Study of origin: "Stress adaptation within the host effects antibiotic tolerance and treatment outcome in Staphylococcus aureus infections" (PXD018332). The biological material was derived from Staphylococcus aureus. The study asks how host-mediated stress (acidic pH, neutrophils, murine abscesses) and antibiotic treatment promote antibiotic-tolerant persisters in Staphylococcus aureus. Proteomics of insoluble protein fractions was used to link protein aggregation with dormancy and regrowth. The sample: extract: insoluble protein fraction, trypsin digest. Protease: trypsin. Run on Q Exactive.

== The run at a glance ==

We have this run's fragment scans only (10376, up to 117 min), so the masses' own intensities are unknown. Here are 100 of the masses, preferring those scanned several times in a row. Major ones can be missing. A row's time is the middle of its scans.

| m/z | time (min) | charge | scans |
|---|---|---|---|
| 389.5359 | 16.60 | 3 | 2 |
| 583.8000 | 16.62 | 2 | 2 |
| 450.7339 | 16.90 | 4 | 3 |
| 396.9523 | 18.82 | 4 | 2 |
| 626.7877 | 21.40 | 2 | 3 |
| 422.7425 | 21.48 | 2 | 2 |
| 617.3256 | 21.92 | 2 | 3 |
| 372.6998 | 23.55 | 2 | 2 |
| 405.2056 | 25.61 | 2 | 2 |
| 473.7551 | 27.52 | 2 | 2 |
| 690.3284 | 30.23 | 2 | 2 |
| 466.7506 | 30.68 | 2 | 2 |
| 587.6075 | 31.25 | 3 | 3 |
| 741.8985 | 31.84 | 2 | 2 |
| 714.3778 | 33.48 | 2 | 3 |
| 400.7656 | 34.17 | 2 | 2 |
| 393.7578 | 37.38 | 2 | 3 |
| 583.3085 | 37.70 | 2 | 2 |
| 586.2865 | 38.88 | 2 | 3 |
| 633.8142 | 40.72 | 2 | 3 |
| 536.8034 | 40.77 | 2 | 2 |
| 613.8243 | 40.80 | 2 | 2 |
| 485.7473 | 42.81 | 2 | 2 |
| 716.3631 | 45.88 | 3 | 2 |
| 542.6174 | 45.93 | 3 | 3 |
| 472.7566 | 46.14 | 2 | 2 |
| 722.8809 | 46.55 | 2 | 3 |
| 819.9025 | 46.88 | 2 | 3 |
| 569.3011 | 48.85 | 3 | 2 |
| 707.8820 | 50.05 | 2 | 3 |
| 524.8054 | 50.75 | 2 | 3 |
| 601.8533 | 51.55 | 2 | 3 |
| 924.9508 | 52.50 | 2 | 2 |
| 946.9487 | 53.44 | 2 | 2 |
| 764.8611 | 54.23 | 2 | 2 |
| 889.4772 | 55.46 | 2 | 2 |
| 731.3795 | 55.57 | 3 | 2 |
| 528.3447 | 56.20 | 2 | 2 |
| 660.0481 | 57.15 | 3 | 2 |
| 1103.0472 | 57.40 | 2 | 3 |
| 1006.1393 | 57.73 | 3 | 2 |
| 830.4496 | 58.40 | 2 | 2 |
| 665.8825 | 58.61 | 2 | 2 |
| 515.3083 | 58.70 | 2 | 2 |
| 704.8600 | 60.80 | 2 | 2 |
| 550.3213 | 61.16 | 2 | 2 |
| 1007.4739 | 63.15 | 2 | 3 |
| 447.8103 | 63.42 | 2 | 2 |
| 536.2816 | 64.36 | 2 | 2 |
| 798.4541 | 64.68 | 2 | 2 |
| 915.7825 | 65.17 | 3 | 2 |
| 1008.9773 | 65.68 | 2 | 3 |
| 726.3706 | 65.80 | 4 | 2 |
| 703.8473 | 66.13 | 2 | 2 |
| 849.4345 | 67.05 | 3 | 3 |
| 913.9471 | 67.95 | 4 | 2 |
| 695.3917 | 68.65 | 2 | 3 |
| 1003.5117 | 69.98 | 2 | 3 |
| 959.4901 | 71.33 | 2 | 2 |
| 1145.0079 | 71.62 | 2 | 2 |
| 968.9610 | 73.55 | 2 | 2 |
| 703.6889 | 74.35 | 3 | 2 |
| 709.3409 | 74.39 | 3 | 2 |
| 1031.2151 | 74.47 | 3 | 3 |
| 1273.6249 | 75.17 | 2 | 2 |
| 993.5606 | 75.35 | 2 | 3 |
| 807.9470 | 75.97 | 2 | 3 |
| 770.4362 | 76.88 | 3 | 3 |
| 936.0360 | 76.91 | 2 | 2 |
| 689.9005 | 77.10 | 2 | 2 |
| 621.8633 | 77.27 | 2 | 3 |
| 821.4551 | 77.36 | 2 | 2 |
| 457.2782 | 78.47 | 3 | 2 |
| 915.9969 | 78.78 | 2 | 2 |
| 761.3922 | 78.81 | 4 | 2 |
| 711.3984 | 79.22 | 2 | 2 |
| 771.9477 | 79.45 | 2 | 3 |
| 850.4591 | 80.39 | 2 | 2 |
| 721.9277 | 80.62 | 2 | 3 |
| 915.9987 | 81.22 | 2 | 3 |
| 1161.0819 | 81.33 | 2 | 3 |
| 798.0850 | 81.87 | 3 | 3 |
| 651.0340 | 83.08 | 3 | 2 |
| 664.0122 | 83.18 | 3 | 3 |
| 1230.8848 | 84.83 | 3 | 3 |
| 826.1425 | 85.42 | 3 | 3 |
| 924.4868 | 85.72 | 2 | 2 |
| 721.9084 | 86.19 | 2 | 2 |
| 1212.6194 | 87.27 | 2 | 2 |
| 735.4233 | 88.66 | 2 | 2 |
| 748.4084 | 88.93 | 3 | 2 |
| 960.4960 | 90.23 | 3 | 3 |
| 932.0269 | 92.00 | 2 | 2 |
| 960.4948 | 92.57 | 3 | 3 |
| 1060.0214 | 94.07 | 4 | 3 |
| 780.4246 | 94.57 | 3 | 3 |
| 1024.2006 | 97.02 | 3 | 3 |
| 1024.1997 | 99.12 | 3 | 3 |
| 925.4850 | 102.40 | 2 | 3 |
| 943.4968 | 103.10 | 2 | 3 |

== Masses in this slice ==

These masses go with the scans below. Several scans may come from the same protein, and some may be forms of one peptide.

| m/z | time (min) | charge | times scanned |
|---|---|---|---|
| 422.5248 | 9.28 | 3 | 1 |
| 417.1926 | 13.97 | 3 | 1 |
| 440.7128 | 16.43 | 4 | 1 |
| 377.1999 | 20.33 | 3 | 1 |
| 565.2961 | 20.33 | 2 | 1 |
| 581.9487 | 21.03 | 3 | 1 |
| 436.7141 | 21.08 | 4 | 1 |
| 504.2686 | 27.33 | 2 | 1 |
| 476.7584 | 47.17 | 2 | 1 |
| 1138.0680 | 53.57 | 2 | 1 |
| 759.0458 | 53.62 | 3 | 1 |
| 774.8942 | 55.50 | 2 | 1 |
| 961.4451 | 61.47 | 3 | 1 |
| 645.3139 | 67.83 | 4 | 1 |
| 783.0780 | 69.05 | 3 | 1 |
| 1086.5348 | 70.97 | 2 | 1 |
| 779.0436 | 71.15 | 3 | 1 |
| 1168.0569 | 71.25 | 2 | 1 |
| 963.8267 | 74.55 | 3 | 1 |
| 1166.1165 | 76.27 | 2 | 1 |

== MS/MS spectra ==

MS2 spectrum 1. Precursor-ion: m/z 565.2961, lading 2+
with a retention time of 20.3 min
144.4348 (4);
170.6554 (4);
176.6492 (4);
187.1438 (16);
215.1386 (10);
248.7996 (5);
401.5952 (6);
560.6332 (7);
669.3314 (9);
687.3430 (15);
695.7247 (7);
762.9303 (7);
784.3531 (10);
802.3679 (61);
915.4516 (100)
Interpretation: TLLDQSTSHK (confidence 0.90)
Ions assigned: y8 at 915.4516, y7 at 802.3679, a2 at 187.1438, y6 at 687.3430, y7-18 at 784.3531, b2 at 215.1386, y6-18 at 669.3314

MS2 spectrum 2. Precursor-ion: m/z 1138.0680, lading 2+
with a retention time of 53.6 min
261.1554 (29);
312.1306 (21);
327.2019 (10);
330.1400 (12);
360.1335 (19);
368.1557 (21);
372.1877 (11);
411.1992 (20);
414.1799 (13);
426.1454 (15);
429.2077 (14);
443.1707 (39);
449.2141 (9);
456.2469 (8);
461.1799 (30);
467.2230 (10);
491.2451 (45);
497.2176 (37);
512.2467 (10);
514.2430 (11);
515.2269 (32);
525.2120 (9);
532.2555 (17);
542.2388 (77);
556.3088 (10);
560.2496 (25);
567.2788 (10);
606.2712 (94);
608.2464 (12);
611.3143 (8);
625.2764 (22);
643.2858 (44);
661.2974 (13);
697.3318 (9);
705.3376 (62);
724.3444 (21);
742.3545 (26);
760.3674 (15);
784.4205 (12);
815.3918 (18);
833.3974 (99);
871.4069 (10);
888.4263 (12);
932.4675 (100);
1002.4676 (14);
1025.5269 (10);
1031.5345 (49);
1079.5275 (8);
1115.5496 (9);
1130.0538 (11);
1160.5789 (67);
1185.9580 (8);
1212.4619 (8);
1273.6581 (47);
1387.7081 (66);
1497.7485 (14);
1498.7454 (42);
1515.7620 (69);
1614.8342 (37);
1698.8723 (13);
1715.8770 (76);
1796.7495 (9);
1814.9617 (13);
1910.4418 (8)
Interpretation: MGGNTVTVQNLEVVQVDTENK (confidence 0.99)
Ions assigned: y8 at 932.4675, y7 at 833.3974, y5 at 606.2712, b6-18 at 542.2388, y15 at 1715.8770, y13 at 1515.7620, y10 at 1160.5789, y12 at 1387.7081, y6 at 705.3376, y9 at 1031.5345, y11 at 1273.6581, y4 at 491.2451, b7-18 at 643.2858, y13-17 at 1498.7454, b5-18 at 443.1707, y14 at 1614.8342, b5 at 461.1799, y2 at 261.1554, b8-18 at 742.3545, b6 at 560.2496, b4 at 360.1335, y7-18 at 815.3918, a6 at 532.2555, b8 at 760.3674, y13-18 at 1497.7485, b10 at 1002.4676, b7 at 661.2974, y16 at 1814.9617, int. GGNT at 330.1400, b9 at 888.4263, y3-18 at 372.1877, int. VVQ at 327.2019, b11 at 1115.5496, int. NLEV at 456.2469

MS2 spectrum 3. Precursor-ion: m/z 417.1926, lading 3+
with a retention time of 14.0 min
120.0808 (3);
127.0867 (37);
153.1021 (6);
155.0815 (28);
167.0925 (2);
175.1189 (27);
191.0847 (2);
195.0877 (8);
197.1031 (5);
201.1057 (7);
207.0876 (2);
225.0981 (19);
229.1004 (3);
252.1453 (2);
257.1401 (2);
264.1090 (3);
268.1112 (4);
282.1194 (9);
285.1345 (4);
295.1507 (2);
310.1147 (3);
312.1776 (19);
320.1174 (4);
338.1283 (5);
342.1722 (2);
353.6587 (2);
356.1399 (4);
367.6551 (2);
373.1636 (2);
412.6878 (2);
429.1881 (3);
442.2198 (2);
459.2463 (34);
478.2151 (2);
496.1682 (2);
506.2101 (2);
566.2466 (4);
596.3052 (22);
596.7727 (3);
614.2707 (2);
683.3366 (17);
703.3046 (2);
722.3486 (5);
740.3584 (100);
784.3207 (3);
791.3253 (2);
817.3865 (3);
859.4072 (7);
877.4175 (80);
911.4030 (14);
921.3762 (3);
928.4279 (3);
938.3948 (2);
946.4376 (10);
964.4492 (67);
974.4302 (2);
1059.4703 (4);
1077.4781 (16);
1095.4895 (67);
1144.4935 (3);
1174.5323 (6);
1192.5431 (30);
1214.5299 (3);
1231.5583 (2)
Interpretation: GPMSHGSHFHR (confidence 0.99)
Ions assigned: y6 at 740.3584, y7 at 877.4175, y9 at 1095.4895, y8 at 964.4492, a2 at 127.0867, y3 at 459.2463, y10 at 1192.5431, b2 at 155.0815, y1 at 175.1189, y4 at 596.3052, y2 at 312.1776, int. SH at 225.0981, y5 at 683.3366, y9-18 at 1077.4781, y8-18 at 946.4376, int. SHG at 282.1194, int. HG at 195.0877, y7-18 at 859.4072, int. PM-28 at 201.1057, y10-18 at 1174.5323, int. MSH-18 at 338.1283, int. SH-28 at 197.1031, y6-18 at 722.3486, int. HF at 285.1345, int. MSH at 356.1399, b3-18 at 268.1112, imm(F) at 120.0808, int. PM at 229.1004, y10^2 at 596.7727, int. SHG-18 at 264.1090, int. GSHF at 429.1881, y2-17 at 295.1507, b8 at 791.3253, b9 at 938.3948, y5^2 at 342.1722, int. HG-28 at 167.0925, int. SH-18 at 207.0876, y3-17 at 442.2198, int. HF-28 at 257.1401

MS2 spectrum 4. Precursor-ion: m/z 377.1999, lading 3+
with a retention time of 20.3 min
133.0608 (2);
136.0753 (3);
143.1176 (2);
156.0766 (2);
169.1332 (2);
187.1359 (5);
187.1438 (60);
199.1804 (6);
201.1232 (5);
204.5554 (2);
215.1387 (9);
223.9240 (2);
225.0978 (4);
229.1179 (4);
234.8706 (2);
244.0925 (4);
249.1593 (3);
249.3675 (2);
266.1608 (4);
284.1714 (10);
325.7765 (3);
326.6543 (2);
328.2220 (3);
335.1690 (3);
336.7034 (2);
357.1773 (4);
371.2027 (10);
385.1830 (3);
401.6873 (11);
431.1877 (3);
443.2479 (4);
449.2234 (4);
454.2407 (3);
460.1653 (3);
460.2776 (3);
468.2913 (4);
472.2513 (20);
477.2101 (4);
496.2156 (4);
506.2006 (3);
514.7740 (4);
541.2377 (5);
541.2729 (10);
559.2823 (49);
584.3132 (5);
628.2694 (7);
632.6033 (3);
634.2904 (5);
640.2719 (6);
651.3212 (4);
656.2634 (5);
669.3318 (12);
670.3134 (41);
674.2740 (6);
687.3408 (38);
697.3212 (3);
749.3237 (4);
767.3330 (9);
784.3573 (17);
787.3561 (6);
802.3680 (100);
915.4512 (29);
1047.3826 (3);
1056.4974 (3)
The same neutral mass as scan 1, at another charge and at about the same time. The peaks in common include that scan's b2, y6, y7 and y8.
Interpretation: TLLDQSTSHK (confidence 0.99)
Ions assigned: y7 at 802.3680, a2 at 187.1438, y5 at 559.2823, y6-17 at 670.3134, y6 at 687.3408, y8 at 915.4512, y4 at 472.2513, y7-18 at 784.3573, y6-18 at 669.3318, y7^2 at 401.6873, y2 at 284.1714, y5-18 at 541.2729, y3 at 371.2027, b2 at 215.1387, int. LD-28 at 201.1232, y2-18 at 266.1608, int. LDQ at 357.1773, b4 at 443.2479, int. DQ at 244.0925, y8-18^2 at 449.2234, int. LD at 229.1179, y9^2 at 514.7740, int. SH at 225.0978, y6-18^2 at 335.1690, y4-18 at 454.2407, b3 at 328.2220

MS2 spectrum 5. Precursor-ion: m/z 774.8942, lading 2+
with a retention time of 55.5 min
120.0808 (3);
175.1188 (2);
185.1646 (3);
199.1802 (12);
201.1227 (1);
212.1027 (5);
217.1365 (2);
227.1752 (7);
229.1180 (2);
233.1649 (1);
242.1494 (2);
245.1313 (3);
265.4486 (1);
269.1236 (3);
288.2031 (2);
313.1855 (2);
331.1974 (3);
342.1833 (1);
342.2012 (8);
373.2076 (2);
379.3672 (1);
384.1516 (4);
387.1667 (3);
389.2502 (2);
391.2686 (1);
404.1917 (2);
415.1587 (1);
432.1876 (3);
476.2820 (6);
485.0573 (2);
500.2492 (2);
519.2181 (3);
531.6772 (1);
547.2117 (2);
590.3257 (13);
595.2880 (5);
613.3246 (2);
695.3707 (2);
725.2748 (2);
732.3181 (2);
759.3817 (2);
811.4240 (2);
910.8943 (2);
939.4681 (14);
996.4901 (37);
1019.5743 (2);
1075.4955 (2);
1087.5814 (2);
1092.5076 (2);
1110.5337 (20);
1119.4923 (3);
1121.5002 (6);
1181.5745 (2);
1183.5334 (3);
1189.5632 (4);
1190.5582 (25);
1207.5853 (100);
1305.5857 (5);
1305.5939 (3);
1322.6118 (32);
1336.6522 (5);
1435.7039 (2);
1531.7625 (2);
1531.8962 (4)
Interpretation: ILDPNGYWNSTLR (confidence 0.99)
Ions assigned: y10 at 1207.5853, y8 at 996.4901, y11 at 1322.6118, y10-17 at 1190.5582, y9 at 1110.5337, y7 at 939.4681, y5 at 590.3257, a2 at 199.1802, b3 at 342.2012, b2 at 227.1752, y4 at 476.2820, y11-17 at 1305.5857, y10-18^2 at 595.2880, int. PN at 212.1027, int. DPNG at 384.1516, int. PNGY at 432.1876, int. PNG at 269.1236, int. LD at 229.1180, y1 at 175.1188, y6-17 at 759.3817, y3 at 389.2502, y2 at 288.2031, y12 at 1435.7039, int. LD-28 at 201.1227

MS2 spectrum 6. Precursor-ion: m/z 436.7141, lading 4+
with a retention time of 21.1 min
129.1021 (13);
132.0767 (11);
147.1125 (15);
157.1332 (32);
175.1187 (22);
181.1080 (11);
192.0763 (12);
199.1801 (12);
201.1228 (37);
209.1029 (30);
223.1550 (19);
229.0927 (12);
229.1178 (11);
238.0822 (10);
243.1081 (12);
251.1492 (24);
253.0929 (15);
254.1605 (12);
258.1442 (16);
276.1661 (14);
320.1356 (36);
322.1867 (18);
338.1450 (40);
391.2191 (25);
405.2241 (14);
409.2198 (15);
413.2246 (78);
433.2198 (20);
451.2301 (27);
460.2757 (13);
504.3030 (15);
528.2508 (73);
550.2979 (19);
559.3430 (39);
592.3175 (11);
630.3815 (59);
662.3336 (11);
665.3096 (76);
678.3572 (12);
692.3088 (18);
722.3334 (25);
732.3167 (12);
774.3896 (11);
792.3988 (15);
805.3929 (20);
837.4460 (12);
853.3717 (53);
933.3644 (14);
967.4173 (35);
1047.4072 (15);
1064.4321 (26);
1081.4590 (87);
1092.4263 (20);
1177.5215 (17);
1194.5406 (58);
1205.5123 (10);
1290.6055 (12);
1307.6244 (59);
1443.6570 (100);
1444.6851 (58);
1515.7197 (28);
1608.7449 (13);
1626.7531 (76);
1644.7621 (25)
Interpretation: VEAHLINNMGHDHTR (confidence 0.99)
Ions assigned: y9 at 1081.4590, y3 at 413.2246, y14-18 at 1626.7531, y5 at 665.3096, y4 at 528.2508, y11 at 1307.6244, y10 at 1194.5406, y12 at 1444.6851, y7 at 853.3717, int. EAH at 338.1450, a2 at 201.1228, int. EAH-18 at 320.1356, y8 at 967.4173, int. AH at 209.1029, y13 at 1515.7197, int. EAHL at 451.2301, y9-17 at 1064.4321, y6 at 722.3334, y14 at 1644.7621, int. HL at 251.1492, y1 at 175.1187, int. HL-28 at 223.1550, b5 at 550.2979, int. AHL at 322.1867, y10-17 at 1177.5215, int. HD at 253.0929, y2 at 276.1661, int. NN at 229.0927, y11-17 at 1290.6055, b2 at 229.1178, int. AH-28 at 181.1080

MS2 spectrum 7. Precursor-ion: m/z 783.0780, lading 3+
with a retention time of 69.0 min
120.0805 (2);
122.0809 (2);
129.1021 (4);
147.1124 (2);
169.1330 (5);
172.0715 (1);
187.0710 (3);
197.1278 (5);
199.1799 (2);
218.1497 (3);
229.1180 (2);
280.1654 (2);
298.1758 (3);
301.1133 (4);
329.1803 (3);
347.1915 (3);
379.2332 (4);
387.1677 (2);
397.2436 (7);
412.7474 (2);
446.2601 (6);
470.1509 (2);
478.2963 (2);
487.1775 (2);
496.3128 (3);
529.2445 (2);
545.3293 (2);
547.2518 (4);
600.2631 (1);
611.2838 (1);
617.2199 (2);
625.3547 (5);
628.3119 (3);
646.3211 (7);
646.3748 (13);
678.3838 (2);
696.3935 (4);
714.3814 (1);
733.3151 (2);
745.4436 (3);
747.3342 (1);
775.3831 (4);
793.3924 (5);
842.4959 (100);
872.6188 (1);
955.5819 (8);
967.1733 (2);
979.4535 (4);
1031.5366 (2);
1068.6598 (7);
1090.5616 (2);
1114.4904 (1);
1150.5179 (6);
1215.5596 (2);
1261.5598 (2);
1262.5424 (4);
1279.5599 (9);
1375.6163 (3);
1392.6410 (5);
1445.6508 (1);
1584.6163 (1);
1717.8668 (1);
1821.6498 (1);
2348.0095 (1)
Interpretation: IGM(+15.99)TQVFGENGELIPVTVVEAK (confidence 0.99)
Ions assigned: y8 at 842.4959, y6 at 646.3748, b12 at 1279.5599, y9 at 955.5819, b6 at 646.3211, y10 at 1068.6598, int. PVTV at 397.2436, y4 at 446.2601, b11 at 1150.5179, b13 at 1392.6410, int. PV at 197.1278, int. PVTVVE at 625.3547, b7 at 793.3924, int. PV-28 at 169.1330, b5 at 547.2518, int. GEN at 301.1133, b9 at 979.4535, b12-17 at 1262.5424, y1-18 at 129.1021, b7-18 at 775.3831, int. PVTVV at 496.3128, b13-17 at 1375.6163, y3-18 at 329.1803, int. PVT at 298.1758, y2 at 218.1497, int. GE at 187.0710, b6-18 at 628.3119, y3 at 347.1915, y7 at 745.4436, y8-18^2 at 412.7474, y9^2 at 478.2963, y5 at 545.3293, int. PVT-18 at 280.1654, b12-18 at 1261.5598, y1 at 147.1124, imm(F) at 120.0805, b12-64 at 1215.5596, int. VE at 229.1180, b5-18 at 529.2445, int. NG at 172.0715

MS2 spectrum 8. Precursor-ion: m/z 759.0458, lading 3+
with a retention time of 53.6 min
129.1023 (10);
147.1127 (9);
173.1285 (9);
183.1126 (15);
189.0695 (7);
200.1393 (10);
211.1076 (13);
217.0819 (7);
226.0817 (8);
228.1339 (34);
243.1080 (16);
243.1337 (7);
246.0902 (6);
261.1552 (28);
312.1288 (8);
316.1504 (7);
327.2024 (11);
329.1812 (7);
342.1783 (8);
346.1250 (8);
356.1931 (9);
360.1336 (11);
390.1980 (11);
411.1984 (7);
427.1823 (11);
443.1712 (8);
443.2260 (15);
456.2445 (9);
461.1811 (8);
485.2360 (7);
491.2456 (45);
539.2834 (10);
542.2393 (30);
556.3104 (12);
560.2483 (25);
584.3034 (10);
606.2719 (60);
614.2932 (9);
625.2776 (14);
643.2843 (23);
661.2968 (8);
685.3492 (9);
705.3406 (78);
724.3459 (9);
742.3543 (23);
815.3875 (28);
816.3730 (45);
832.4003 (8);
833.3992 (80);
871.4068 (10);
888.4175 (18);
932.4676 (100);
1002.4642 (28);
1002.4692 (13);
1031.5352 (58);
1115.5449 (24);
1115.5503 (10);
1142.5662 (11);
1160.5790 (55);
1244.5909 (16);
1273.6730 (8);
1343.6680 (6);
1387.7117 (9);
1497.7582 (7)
The same neutral mass as scan 2, in a different charge state and at about the same time. Shared peaks include scan 2's y5, y6, y7, y8, y9, y10, y11 and y12.
Interpretation: MGGNTVTVQNLEVVQVDTENK (confidence 0.99)
Ions assigned: y8 at 932.4676, y7 at 833.3992, y6 at 705.3406, y5 at 606.2719, y9 at 1031.5352, y10 at 1160.5790, y4 at 491.2456, y7-17 at 816.3730, int. VQ at 228.1339, b6-18 at 542.2393, y2 at 261.1552, y7-18 at 815.3875, b6 at 560.2483, b7-18 at 643.2843, b8-18 at 742.3543, b9 at 888.4175, int. QN at 243.1080, b12 at 1244.5909, int. TVQN at 443.2260, b10 at 1002.4692, int. VVQ at 327.2024, b4 at 360.1336, y10-18 at 1142.5662, y3 at 390.1980, y1-18 at 129.1023, int. VQ-28 at 200.1393, b11 at 1115.5503, int. QNL at 356.1931, y12-18^2 at 685.3492, y1 at 147.1127, int. NLEV at 456.2445, y12 at 1387.7117, b7 at 661.2968, b5 at 461.1811, b5-18 at 443.1712, int. VQN at 342.1783, y11 at 1273.6730, int. DTE at 346.1250, int. LE at 243.1337, int. TVQ at 329.1812, y13-18 at 1497.7582, int. DT at 217.0819, b2 at 189.0695, int. QNLE at 485.2360, int. VDT at 316.1504, b13 at 1343.6680, b3 at 246.0902

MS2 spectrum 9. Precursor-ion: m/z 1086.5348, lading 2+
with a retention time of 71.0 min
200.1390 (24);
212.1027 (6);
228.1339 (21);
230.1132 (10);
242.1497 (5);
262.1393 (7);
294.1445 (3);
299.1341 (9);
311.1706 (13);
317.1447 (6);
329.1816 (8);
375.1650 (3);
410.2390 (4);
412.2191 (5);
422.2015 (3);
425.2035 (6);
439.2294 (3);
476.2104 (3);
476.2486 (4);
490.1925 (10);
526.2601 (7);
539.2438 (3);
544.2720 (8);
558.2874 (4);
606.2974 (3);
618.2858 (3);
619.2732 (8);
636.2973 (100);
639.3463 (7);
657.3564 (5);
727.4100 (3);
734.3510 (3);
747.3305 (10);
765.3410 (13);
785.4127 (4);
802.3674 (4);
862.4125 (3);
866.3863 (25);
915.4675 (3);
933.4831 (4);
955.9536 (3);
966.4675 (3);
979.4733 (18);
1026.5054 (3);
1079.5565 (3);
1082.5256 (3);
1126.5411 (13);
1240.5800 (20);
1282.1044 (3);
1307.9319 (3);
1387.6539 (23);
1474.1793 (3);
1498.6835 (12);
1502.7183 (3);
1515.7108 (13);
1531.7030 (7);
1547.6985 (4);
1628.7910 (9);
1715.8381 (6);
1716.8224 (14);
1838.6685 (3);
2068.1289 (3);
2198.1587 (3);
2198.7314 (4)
Interpretation: NITQSLQFNFLTEPNYDK (confidence 0.99)
Ions assigned: y5 at 636.2973, y7 at 866.3863, a2 at 200.1390, y11 at 1387.6539, b2 at 228.1339, y10 at 1240.5800, y8 at 979.4733, y12 at 1515.7108, b3-18 at 311.1706, y9 at 1126.5411, y6 at 765.3410, y12-17 at 1498.6835, int. TQ at 230.1132, y6-18 at 747.3305, int. PNYD at 490.1925, y13 at 1628.7910, int. TQS-18 at 299.1341, b5 at 544.2720, b3 at 329.1816, y5-17 at 619.2732, y2 at 262.1393, b5-18 at 526.2601, b6-18 at 639.3463, int. PN at 212.1027, int. TQS at 317.1447, y14 at 1715.8381, y3 at 425.2035, b6 at 657.3564, int. LQ at 242.1497, int. SLQF at 476.2486, b7 at 785.4127, int. PNY at 375.1650, y5-18 at 618.2858, y4 at 539.2438, b4-18 at 439.2294

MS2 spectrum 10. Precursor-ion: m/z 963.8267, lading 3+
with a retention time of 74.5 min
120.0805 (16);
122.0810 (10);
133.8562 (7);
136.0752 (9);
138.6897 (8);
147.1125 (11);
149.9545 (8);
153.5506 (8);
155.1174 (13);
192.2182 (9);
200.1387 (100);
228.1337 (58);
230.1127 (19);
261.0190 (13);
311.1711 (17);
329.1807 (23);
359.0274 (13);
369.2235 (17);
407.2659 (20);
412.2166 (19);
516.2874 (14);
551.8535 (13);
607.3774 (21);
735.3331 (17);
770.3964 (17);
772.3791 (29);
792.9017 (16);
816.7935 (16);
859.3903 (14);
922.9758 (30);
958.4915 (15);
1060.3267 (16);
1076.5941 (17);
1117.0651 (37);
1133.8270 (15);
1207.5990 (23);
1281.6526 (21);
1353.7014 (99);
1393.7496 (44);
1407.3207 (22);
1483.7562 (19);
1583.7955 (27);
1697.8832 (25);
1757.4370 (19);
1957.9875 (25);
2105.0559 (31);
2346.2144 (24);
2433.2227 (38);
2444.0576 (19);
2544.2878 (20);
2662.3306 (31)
Relative to scan 9, the neutral mass is about 717.40 Da heavier. Recurring here: that scan's b2 and b3. Shifted by that mass: that scan's y5 to 1353.7014 (y11 here), y7 to 1583.7955 (y13 here), y10 to 1957.9875 (y16 here), y11 to 2105.0559 (y17 here), y13 to 2346.2144 (y19 here).
Interpretation: NITQSLQFNFLTEPNYDKETVFIK (confidence 0.99)
Ions assigned: a2 at 200.1387, y11 at 1353.7014, b2 at 228.1337, y20 at 2433.2227, y18^2 at 1117.0651, y22 at 2662.3306, y17 at 2105.0559, y13 at 1583.7955, y16 at 1957.9875, y19 at 2346.2144, b3 at 329.1807, y5 at 607.3774, y3 at 407.2659, y21-17 at 2544.2878, int. TQ at 230.1127, b3-18 at 311.1711, imm(F) at 120.0805, y1 at 147.1125, imm(Y) at 136.0752

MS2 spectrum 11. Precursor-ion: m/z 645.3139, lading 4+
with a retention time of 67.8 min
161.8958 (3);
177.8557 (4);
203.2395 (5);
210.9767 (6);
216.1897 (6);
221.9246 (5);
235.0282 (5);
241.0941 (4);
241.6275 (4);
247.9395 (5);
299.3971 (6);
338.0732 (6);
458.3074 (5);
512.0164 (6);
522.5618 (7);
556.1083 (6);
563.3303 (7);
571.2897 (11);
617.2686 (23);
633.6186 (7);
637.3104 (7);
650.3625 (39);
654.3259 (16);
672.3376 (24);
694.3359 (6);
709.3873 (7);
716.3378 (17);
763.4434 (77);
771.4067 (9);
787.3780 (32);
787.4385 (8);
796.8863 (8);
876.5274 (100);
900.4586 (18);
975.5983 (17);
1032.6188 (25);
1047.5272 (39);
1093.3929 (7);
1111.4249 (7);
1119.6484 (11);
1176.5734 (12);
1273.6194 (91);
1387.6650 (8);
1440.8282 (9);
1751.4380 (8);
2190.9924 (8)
Interpretation: DKMPVTVSEGFNPEFLAVMSHDK (confidence 0.99)
Ions assigned: y11 at 1273.6194, y9 at 1047.5272, y7 at 787.3780, b6 at 672.3376, y5 at 617.2686, y8 at 900.4586, y6 at 716.3378, b6-18 at 654.3259, y10 at 1176.5734, b5 at 571.2897, b7 at 771.4067, y12 at 1387.6650, y11^2 at 637.3104, y12^2 at 694.3359
Another precursor seems to contribute: GNSGVILSQLFR, 2+, precursor 645.86. Ions: y4 at 563.3303, y5 at 650.3625, y6 at 763.4434, y7 at 876.5274, y8 at 975.5983, y9 at 1032.6188, y10 at 1119.6484

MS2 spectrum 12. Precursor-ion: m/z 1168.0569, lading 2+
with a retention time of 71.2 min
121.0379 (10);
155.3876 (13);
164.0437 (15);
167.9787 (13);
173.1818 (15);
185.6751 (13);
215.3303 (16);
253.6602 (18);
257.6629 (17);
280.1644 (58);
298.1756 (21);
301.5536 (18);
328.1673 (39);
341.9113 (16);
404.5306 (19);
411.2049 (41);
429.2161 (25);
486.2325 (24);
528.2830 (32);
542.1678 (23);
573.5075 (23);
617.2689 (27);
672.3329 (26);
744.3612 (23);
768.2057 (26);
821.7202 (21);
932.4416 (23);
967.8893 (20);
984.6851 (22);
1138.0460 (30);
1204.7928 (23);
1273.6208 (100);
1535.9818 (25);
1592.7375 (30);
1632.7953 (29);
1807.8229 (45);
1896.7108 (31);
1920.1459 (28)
Compared with scan 11, this peptide measures about 243.13 Da lighter. Shared peaks include scan 11's y5 and y11. Moved by the same mass: scan 11's b5 to 328.1673 (b3 here), b6 to 429.2161 (b4 here), b7 to 528.2830 (b5 here).
Interpretation: MPVTVSEGFNPEFLAVMSHDK (confidence 0.90)
Ions assigned: y11 at 1273.6208, int. PVT-18 at 280.1644, y16 at 1807.8229, b4-18 at 411.2049, b3 at 328.1673, b5 at 528.2830, y5 at 617.2689, b4 at 429.2161, y4 at 486.2325, b7 at 744.3612, int. PVT at 298.1756

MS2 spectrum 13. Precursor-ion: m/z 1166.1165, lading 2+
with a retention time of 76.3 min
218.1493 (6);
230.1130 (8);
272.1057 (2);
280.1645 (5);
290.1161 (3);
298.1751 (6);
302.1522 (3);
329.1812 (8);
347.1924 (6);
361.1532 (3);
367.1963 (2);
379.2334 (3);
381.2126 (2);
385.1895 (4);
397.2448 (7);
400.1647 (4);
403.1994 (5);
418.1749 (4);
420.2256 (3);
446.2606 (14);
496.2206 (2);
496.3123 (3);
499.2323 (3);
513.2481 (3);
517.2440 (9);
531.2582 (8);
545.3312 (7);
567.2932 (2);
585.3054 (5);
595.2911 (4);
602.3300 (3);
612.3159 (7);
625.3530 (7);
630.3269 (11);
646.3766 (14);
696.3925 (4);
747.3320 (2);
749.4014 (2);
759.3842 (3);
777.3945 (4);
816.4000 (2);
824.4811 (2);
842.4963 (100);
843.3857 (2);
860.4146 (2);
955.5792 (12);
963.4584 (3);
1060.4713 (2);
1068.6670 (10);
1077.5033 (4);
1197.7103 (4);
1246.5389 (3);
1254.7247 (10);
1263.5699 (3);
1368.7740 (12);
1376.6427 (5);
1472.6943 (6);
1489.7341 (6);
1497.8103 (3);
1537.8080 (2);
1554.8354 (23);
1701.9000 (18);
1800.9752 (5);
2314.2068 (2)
Against scan 7, the neutral mass is about 15.99 Da lighter. Shared peaks include scan 7's y2, y3, y4, y5, y6, y8, y9 and y10. Shifted by that mass: scan 7's b5 to 531.2582, b6 to 630.3269, b7 to 777.3945, b9 to 963.4584, b12 to 1263.5699.
Interpretation: IGMTQVFGENGELIPVTVVEAK (confidence 0.99)
Ions assigned: y8 at 842.4963, y15 at 1554.8354, y16 at 1701.9000, y6 at 646.3766, y4 at 446.2606, y9 at 955.5792, y13 at 1368.7740, b6 at 630.3269, y10 at 1068.6670, y12 at 1254.7247, int. TQ at 230.1130, y3-18 at 329.1812, b5 at 531.2582, b6-18 at 612.3159, y5 at 545.3312, int. PVTV at 397.2448, int. PVTVVE at 625.3530, b14 at 1489.7341, y2 at 218.1493, y3 at 347.1924, int. PVT at 298.1751, b14-17 at 1472.6943, y17 at 1800.9752, int. PVT-18 at 280.1645, b4 at 403.1994, b13 at 1376.6427, b7 at 777.3945, y11 at 1197.7103, int. GMTQ at 418.1749, b4-18 at 385.1895, b10 at 1077.5033, int. PVTVV at 496.3123, b12 at 1263.5699, y14 at 1497.8103, b5-18 at 513.2481, b12-17 at 1246.5389, b7-18 at 759.3842, int. MTQ at 361.1532, a6 at 602.3300, b9 at 963.4584, b3 at 302.1522, int. GMT at 290.1161, y15-17 at 1537.8080, int. GMT-18 at 272.1057, b8-18 at 816.4000, y8-18 at 824.4811, a7 at 749.4014, b10-17 at 1060.4713

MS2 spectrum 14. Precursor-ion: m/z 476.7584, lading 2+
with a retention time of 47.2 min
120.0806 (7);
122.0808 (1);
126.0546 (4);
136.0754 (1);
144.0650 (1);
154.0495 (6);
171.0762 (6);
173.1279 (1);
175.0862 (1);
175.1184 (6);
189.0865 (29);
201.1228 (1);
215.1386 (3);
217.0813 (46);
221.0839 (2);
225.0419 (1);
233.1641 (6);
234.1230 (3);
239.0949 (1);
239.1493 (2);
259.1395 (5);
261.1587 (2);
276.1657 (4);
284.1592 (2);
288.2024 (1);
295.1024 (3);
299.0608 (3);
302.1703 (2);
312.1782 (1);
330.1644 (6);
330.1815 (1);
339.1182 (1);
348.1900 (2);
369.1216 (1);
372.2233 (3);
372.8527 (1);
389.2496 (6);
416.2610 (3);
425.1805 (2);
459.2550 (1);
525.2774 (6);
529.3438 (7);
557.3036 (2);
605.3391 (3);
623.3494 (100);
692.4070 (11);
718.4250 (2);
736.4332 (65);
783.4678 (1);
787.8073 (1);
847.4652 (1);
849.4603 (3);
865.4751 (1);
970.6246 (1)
Interpretation: SEIFSLTR (confidence 0.99)
Ions assigned: y5 at 623.3494, y6 at 736.4332, b2 at 217.0813, a2 at 189.0865, imm(F) at 120.0806, b3 at 330.1644, y1 at 175.1184, int. IF-28 at 233.1641, y3 at 389.2496, y2-17 at 259.1395, y2 at 276.1657, y3-17 at 372.2233, y5-18 at 605.3391, int. LT at 215.1386, int. IF at 261.1587, a3 at 302.1703, y6-18 at 718.4250, int. IFS at 348.1900, y7 at 865.4751, y7-18 at 847.4652, y4-17 at 459.2550, int. IFS-18 at 330.1815, y5^2 at 312.1782, int. SL at 201.1228, int. SL-28 at 173.1279

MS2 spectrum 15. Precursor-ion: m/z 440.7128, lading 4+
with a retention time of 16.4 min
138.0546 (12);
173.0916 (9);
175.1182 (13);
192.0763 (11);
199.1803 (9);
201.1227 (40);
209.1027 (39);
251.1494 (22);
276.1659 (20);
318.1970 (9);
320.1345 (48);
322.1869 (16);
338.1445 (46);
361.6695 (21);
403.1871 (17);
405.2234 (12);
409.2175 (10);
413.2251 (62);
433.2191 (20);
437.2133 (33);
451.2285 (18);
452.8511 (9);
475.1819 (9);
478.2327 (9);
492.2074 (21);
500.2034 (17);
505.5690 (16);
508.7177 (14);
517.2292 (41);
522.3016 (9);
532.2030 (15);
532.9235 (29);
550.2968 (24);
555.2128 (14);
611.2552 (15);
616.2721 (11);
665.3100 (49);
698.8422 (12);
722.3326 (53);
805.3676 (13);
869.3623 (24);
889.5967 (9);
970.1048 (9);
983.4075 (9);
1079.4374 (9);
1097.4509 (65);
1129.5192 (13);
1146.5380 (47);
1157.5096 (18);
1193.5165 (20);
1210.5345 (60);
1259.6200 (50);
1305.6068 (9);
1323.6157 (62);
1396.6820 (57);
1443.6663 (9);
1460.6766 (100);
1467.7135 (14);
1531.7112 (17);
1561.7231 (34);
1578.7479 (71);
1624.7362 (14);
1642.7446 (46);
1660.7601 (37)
Against scan 6, this peptide measures about 15.99 Da heavier. The peaks in common include scan 6's b5, y1, y2, y3, y5 and y6. Shifted by that mass: that scan's y7 to 869.3623, y8 to 983.4075, y9 to 1097.4509, y10 to 1210.5345, y11 to 1323.6157.
Interpretation: VEAHLINNM(+15.99)GHDHTR (confidence 0.99)
Ions assigned: y12 at 1460.6766, y9 at 1097.4509, y3 at 413.2251, y11 at 1323.6157, y10 at 1210.5345, y12-64 at 1396.6820, y6 at 722.3326, y11-64 at 1259.6200, y5 at 665.3100, int. EAH-18 at 320.1345, y10-64 at 1146.5380, int. EAH at 338.1445, y14-18 at 1642.7446, a2 at 201.1227, int. AH at 209.1027, y14 at 1660.7601, b4 at 437.2133, y7 at 869.3623, b5 at 550.2968, int. HL at 251.1494, y8^2 at 492.2074, y6^2 at 361.6695, y2 at 276.1659, y10-17 at 1193.5165, int. EAHL at 451.2285, y13 at 1531.7112, int. AHL at 322.1869, y13-64 at 1467.7135, y7-64 at 805.3676, y1 at 175.1182, a4 at 409.2175, y8 at 983.4075, y9-18 at 1079.4374, y11-18 at 1305.6068, a5 at 522.3016

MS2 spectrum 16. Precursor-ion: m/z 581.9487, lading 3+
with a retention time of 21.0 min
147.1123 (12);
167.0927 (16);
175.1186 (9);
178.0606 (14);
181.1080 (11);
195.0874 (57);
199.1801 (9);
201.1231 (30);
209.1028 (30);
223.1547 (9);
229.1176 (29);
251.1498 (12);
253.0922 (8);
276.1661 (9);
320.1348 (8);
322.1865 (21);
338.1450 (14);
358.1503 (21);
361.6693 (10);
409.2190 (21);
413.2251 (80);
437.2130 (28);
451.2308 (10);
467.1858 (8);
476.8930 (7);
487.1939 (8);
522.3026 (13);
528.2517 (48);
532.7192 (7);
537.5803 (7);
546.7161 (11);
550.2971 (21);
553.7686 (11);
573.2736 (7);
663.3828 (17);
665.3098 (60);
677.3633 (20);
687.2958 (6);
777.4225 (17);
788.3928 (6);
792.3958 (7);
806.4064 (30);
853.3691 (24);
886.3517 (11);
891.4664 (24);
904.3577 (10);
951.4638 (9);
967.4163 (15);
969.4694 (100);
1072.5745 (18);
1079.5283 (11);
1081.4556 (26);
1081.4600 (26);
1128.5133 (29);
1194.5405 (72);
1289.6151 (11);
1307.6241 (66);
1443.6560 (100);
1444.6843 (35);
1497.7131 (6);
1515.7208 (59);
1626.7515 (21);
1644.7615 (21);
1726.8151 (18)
Same neutral mass as scan 6, in a different charge state and at about the same time. The peaks in common include that scan's y7, y8, y9, y10, y11, y12, y13 and y14.
Interpretation: VEAHLINNMGHDHTR (confidence 0.99)
Ions assigned: y3 at 413.2251, y10 at 1194.5405, y11 at 1307.6241, y5 at 665.3098, y13 at 1515.7208, int. GH at 195.0874, y4 at 528.2517, y12 at 1444.6843, a2 at 201.1231, int. AH at 209.1028, b2 at 229.1176, b4 at 437.2130, y9 at 1081.4600, b8 at 891.4664, y7 at 853.3691, b5 at 550.2971, int. AHL at 322.1865, y14-18 at 1626.7515, y14 at 1644.7615, a4 at 409.2190, b7 at 777.4225, b6 at 663.3828, int. GH-28 at 167.0927, y8 at 967.4163, int. EAH at 338.1450, a5 at 522.3026, int. HL at 251.1498, b10 at 1079.5283, int. AH-28 at 181.1080, y11-18 at 1289.6151, y6^2 at 361.6693, int. EAHL at 451.2308, y1 at 175.1186, y2 at 276.1661, int. HL-28 at 223.1547, int. EAH-18 at 320.1348, int. HD at 253.0922, y9-17^2 at 532.7192, y13-18 at 1497.7131

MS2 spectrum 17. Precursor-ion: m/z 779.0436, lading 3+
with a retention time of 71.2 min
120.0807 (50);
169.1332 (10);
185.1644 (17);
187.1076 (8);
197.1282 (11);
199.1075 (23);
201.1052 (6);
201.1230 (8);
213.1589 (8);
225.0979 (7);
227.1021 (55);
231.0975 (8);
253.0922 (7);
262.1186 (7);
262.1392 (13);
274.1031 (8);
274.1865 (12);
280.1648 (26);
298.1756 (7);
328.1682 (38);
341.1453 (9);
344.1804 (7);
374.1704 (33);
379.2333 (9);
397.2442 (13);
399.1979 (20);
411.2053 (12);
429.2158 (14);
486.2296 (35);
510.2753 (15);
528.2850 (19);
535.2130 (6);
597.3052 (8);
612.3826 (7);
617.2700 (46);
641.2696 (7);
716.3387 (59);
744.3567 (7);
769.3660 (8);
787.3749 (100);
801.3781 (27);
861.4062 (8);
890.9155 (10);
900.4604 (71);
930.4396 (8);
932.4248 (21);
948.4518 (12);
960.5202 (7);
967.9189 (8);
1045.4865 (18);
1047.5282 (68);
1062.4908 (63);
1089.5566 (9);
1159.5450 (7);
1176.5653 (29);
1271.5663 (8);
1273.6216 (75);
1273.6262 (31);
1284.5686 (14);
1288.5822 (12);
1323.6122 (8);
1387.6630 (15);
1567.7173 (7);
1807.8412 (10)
Same neutral mass as scan 12, in a different charge state and at about the same time. Recurring here: scan 12's b3, b4, b5, b7, y4, y5, y11 and y16.
Interpretation: MPVTVSEGFNPEFLAVMSHDK (confidence 0.65); else PMVTVSEGFNPEFLAVMSHDK (confidence 0.35)
Two adjacent residues could be the other way round.
Ions assigned under the best match: y7 at 787.3749, y8 at 900.4604, y9 at 1047.5282, b10 at 1062.4908, y6 at 716.3387, int. PE at 227.1021, imm(F) at 120.0807, y5 at 617.2700, b3 at 328.1682, y4 at 486.2296, int. PEF at 374.1704, y11 at 1273.6262, y10 at 1176.5653, b8 at 801.3781, int. PVT-18 at 280.1648, int. PE-28 at 199.1075, y3 at 399.1979, b5 at 528.2850, y12 at 1387.6630, b5-18 at 510.2753, b4 at 429.2158, y2 at 262.1392, int. PVTV at 397.2442, b4-18 at 411.2053, b9 at 948.4518, b12 at 1288.5822, int. PV at 197.1282, y16 at 1807.8412, int. PV-28 at 169.1332, int. NPE at 341.1453, int. VT at 201.1230, b12-17 at 1271.5663, b9-18 at 930.4396, y7-18 at 769.3660, b6-18 at 597.3052, int. VS at 187.1076, int. SEG at 274.1031, b7 at 744.3567, int. PVT at 298.1756, int. HD at 253.0922, b11 at 1159.5450, int. SH at 225.0979, int. FN at 262.1186, a2 at 201.1052

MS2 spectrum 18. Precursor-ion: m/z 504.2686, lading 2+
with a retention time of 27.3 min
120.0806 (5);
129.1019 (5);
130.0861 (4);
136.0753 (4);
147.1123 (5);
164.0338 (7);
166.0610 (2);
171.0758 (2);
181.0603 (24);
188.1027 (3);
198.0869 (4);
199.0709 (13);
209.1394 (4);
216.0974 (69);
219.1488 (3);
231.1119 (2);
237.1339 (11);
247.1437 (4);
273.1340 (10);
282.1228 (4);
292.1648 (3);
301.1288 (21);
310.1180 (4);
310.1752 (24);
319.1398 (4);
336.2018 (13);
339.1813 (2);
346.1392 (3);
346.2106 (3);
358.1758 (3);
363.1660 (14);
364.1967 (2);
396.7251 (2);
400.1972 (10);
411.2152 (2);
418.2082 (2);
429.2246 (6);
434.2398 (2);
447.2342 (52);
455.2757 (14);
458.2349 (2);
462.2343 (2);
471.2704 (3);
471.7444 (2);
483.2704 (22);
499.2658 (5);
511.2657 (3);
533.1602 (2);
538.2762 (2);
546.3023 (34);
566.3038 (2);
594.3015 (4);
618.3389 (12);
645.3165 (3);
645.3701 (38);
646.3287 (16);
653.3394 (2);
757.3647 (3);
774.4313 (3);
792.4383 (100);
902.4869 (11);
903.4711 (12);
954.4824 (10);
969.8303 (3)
Interpretation: SQFVVHYK (confidence 0.99)
Ions assigned: y6 at 792.4383, b2 at 216.0974, y3 at 447.2342, y5 at 645.3701, y4 at 546.3023, y2 at 310.1752, int. FVVH at 483.2704, int. HY at 301.1288, b3 at 363.1660, int. VVH at 336.2018, b2-17 at 199.0709, y7-17 at 903.4711, int. VH at 237.1339, int. HY-28 at 273.1340, int. VHY at 400.1972, y3-18 at 429.2246, y1-18 at 129.1019, y1 at 147.1123, imm(F) at 120.0806, int. VVHY at 499.2658, b2-18 at 198.0869, imm(Y) at 136.0753, y1-17 at 130.0861, int. FV at 247.1437, int. VH-28 at 209.1394, a2 at 188.1027, y2-18 at 292.1648, b3-17 at 346.1392, int. FV-28 at 219.1488, int. FVV at 346.2106, a4 at 434.2398, b4 at 462.2343, y6^2 at 396.7251

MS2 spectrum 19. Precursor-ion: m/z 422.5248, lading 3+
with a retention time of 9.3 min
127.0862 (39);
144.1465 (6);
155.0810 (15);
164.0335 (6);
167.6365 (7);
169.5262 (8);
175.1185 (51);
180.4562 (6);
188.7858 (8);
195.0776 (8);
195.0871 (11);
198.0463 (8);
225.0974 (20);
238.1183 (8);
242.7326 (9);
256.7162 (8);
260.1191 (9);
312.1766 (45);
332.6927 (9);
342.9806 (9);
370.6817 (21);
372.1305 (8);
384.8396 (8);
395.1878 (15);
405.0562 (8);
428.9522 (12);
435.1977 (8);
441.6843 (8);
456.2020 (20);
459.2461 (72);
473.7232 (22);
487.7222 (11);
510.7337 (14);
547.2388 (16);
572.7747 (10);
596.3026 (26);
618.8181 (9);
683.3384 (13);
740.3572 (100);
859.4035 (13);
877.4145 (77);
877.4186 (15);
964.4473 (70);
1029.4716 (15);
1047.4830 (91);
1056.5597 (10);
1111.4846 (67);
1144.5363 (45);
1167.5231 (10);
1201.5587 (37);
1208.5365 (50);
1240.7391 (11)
Relative to scan 3, the neutral mass is about 16.00 Da heavier. Recurring here: that scan's y1, y2, y3, y4, y5, y6, y7 and y8. Shifted by that mass: that scan's y9 to 1111.4846, y10 to 1208.5365.
Interpretation: GPM(+15.99)SHGSHFHR (confidence 0.99)
Ions assigned: y6 at 740.3572, y9-64 at 1047.4830, y3 at 459.2461, y8 at 964.4473, y9 at 1111.4846, y1 at 175.1185, y10 at 1208.5365, y2 at 312.1766, y10-64 at 1144.5363, a2 at 127.0862, y4 at 596.3026, y8-18^2 at 473.7232, y6^2 at 370.6817, int. SH at 225.0974, y9-18^2 at 547.2388, b2 at 155.0810, y7 at 877.4186, y5 at 683.3384, y7-18 at 859.4035, int. HG at 195.0871, int. M(+15.99)SH at 372.1305, b3-64 at 238.1183

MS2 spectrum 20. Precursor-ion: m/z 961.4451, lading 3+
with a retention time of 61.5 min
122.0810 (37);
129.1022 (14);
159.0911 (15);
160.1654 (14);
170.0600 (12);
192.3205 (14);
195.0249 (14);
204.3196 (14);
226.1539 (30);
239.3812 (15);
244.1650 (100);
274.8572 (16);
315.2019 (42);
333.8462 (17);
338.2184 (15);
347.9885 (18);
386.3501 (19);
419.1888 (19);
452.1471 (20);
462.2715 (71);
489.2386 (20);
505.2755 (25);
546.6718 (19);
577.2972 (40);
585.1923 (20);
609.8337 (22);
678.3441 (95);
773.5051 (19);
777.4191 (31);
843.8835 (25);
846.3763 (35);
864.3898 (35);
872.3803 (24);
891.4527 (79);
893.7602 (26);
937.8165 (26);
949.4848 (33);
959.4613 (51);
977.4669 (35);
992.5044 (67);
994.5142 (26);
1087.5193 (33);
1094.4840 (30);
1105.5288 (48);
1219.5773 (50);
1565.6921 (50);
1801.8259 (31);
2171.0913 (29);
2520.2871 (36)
Interpretation: WPGSYSVSIQNVDDNNNTNVTDFAPK (confidence 0.80); else PWGSYSVSIQNVDDNNNTNVTDFAPK (confidence 0.10)
Two adjacent residues could be the other way round.
Ions assigned under the best match: y2 at 244.1650, y6 at 678.3441, y8 at 891.4527, y4 at 462.2715, y9 at 992.5044, b9-18 at 959.4613, b11 at 1219.5773, b10 at 1105.5288, y3 at 315.2019, y5 at 577.2972, b8 at 864.3898, b8-18 at 846.3763, b9 at 977.4669, b10-18 at 1087.5193, y7 at 777.4191, y2-18 at 226.1539, imm(W) at 159.0911, y1-18 at 129.1022

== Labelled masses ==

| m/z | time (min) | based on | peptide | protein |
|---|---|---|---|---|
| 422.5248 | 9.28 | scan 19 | GPM(+15.99)SHGSHFHR | rplC |
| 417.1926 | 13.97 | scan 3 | GPMSHGSHFHR | rplC |
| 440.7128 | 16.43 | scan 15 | VEAHLINNM(+15.99)GHDHTR | SAV2004 |
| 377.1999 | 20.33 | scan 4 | TLLDQSTSHK | SAV2004 |
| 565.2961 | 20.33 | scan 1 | TLLDQSTSHK | SAV2004 |
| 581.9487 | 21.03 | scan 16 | VEAHLINNMGHDHTR | SAV2004 |
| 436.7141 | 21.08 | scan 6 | VEAHLINNMGHDHTR | SAV2004 |
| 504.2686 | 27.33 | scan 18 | SQFVVHYK | SAV2004 |
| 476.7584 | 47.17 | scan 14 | SEIFSLTR | SAV2004 |
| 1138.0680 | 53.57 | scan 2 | MGGNTVTVQNLEVVQVDTENK | rplC |
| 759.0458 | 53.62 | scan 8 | MGGNTVTVQNLEVVQVDTENK | rplC |
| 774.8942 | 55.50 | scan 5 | ILDPNGYWNSTLR | SAV2004 |
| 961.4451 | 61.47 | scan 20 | WPGSYSVSIQNVDDNNNTNVTDFAPK (uncertain) | SAV2004, if the peptide is right |
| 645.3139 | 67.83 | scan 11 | DKMPVTVSEGFNPEFLAVMSHDK | SAV2004 |
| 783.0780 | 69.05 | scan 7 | IGM(+15.99)TQVFGENGELIPVTVVEAK | rplC |
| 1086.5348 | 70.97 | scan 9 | NITQSLQFNFLTEPNYDK | SAV2004 |
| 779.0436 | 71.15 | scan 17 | MPVTVSEGFNPEFLAVMSHDK (uncertain) | SAV2004, if the peptide is right |
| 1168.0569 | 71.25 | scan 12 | MPVTVSEGFNPEFLAVMSHDK | SAV2004 |
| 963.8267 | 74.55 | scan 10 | NITQSLQFNFLTEPNYDKETVFIK | SAV2004 |
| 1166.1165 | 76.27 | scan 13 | IGMTQVFGENGELIPVTVVEAK | rplC |

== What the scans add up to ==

- Scans 1, 4, 5, 6, 9, 10, 11, 12, 14, 15, 16 and 18: 9 peptides of Uncharacterized leukocidin-like protein 1 (SAV2004, Q99SN8). These scans cover residues 62-85, 96-108, 184-193, 199-213, 225-232, 246-268 and 274-281 of its 338 residues. Scans 17 and 20 may belong here too.
- Scans 2, 3, 7, 8, 13 and 19: 3 peptides of Large ribosomal subunit protein uL3 (rplC, P60448). These scans cover residues 10-31, 139-149 and 173-193 of its 220 residues.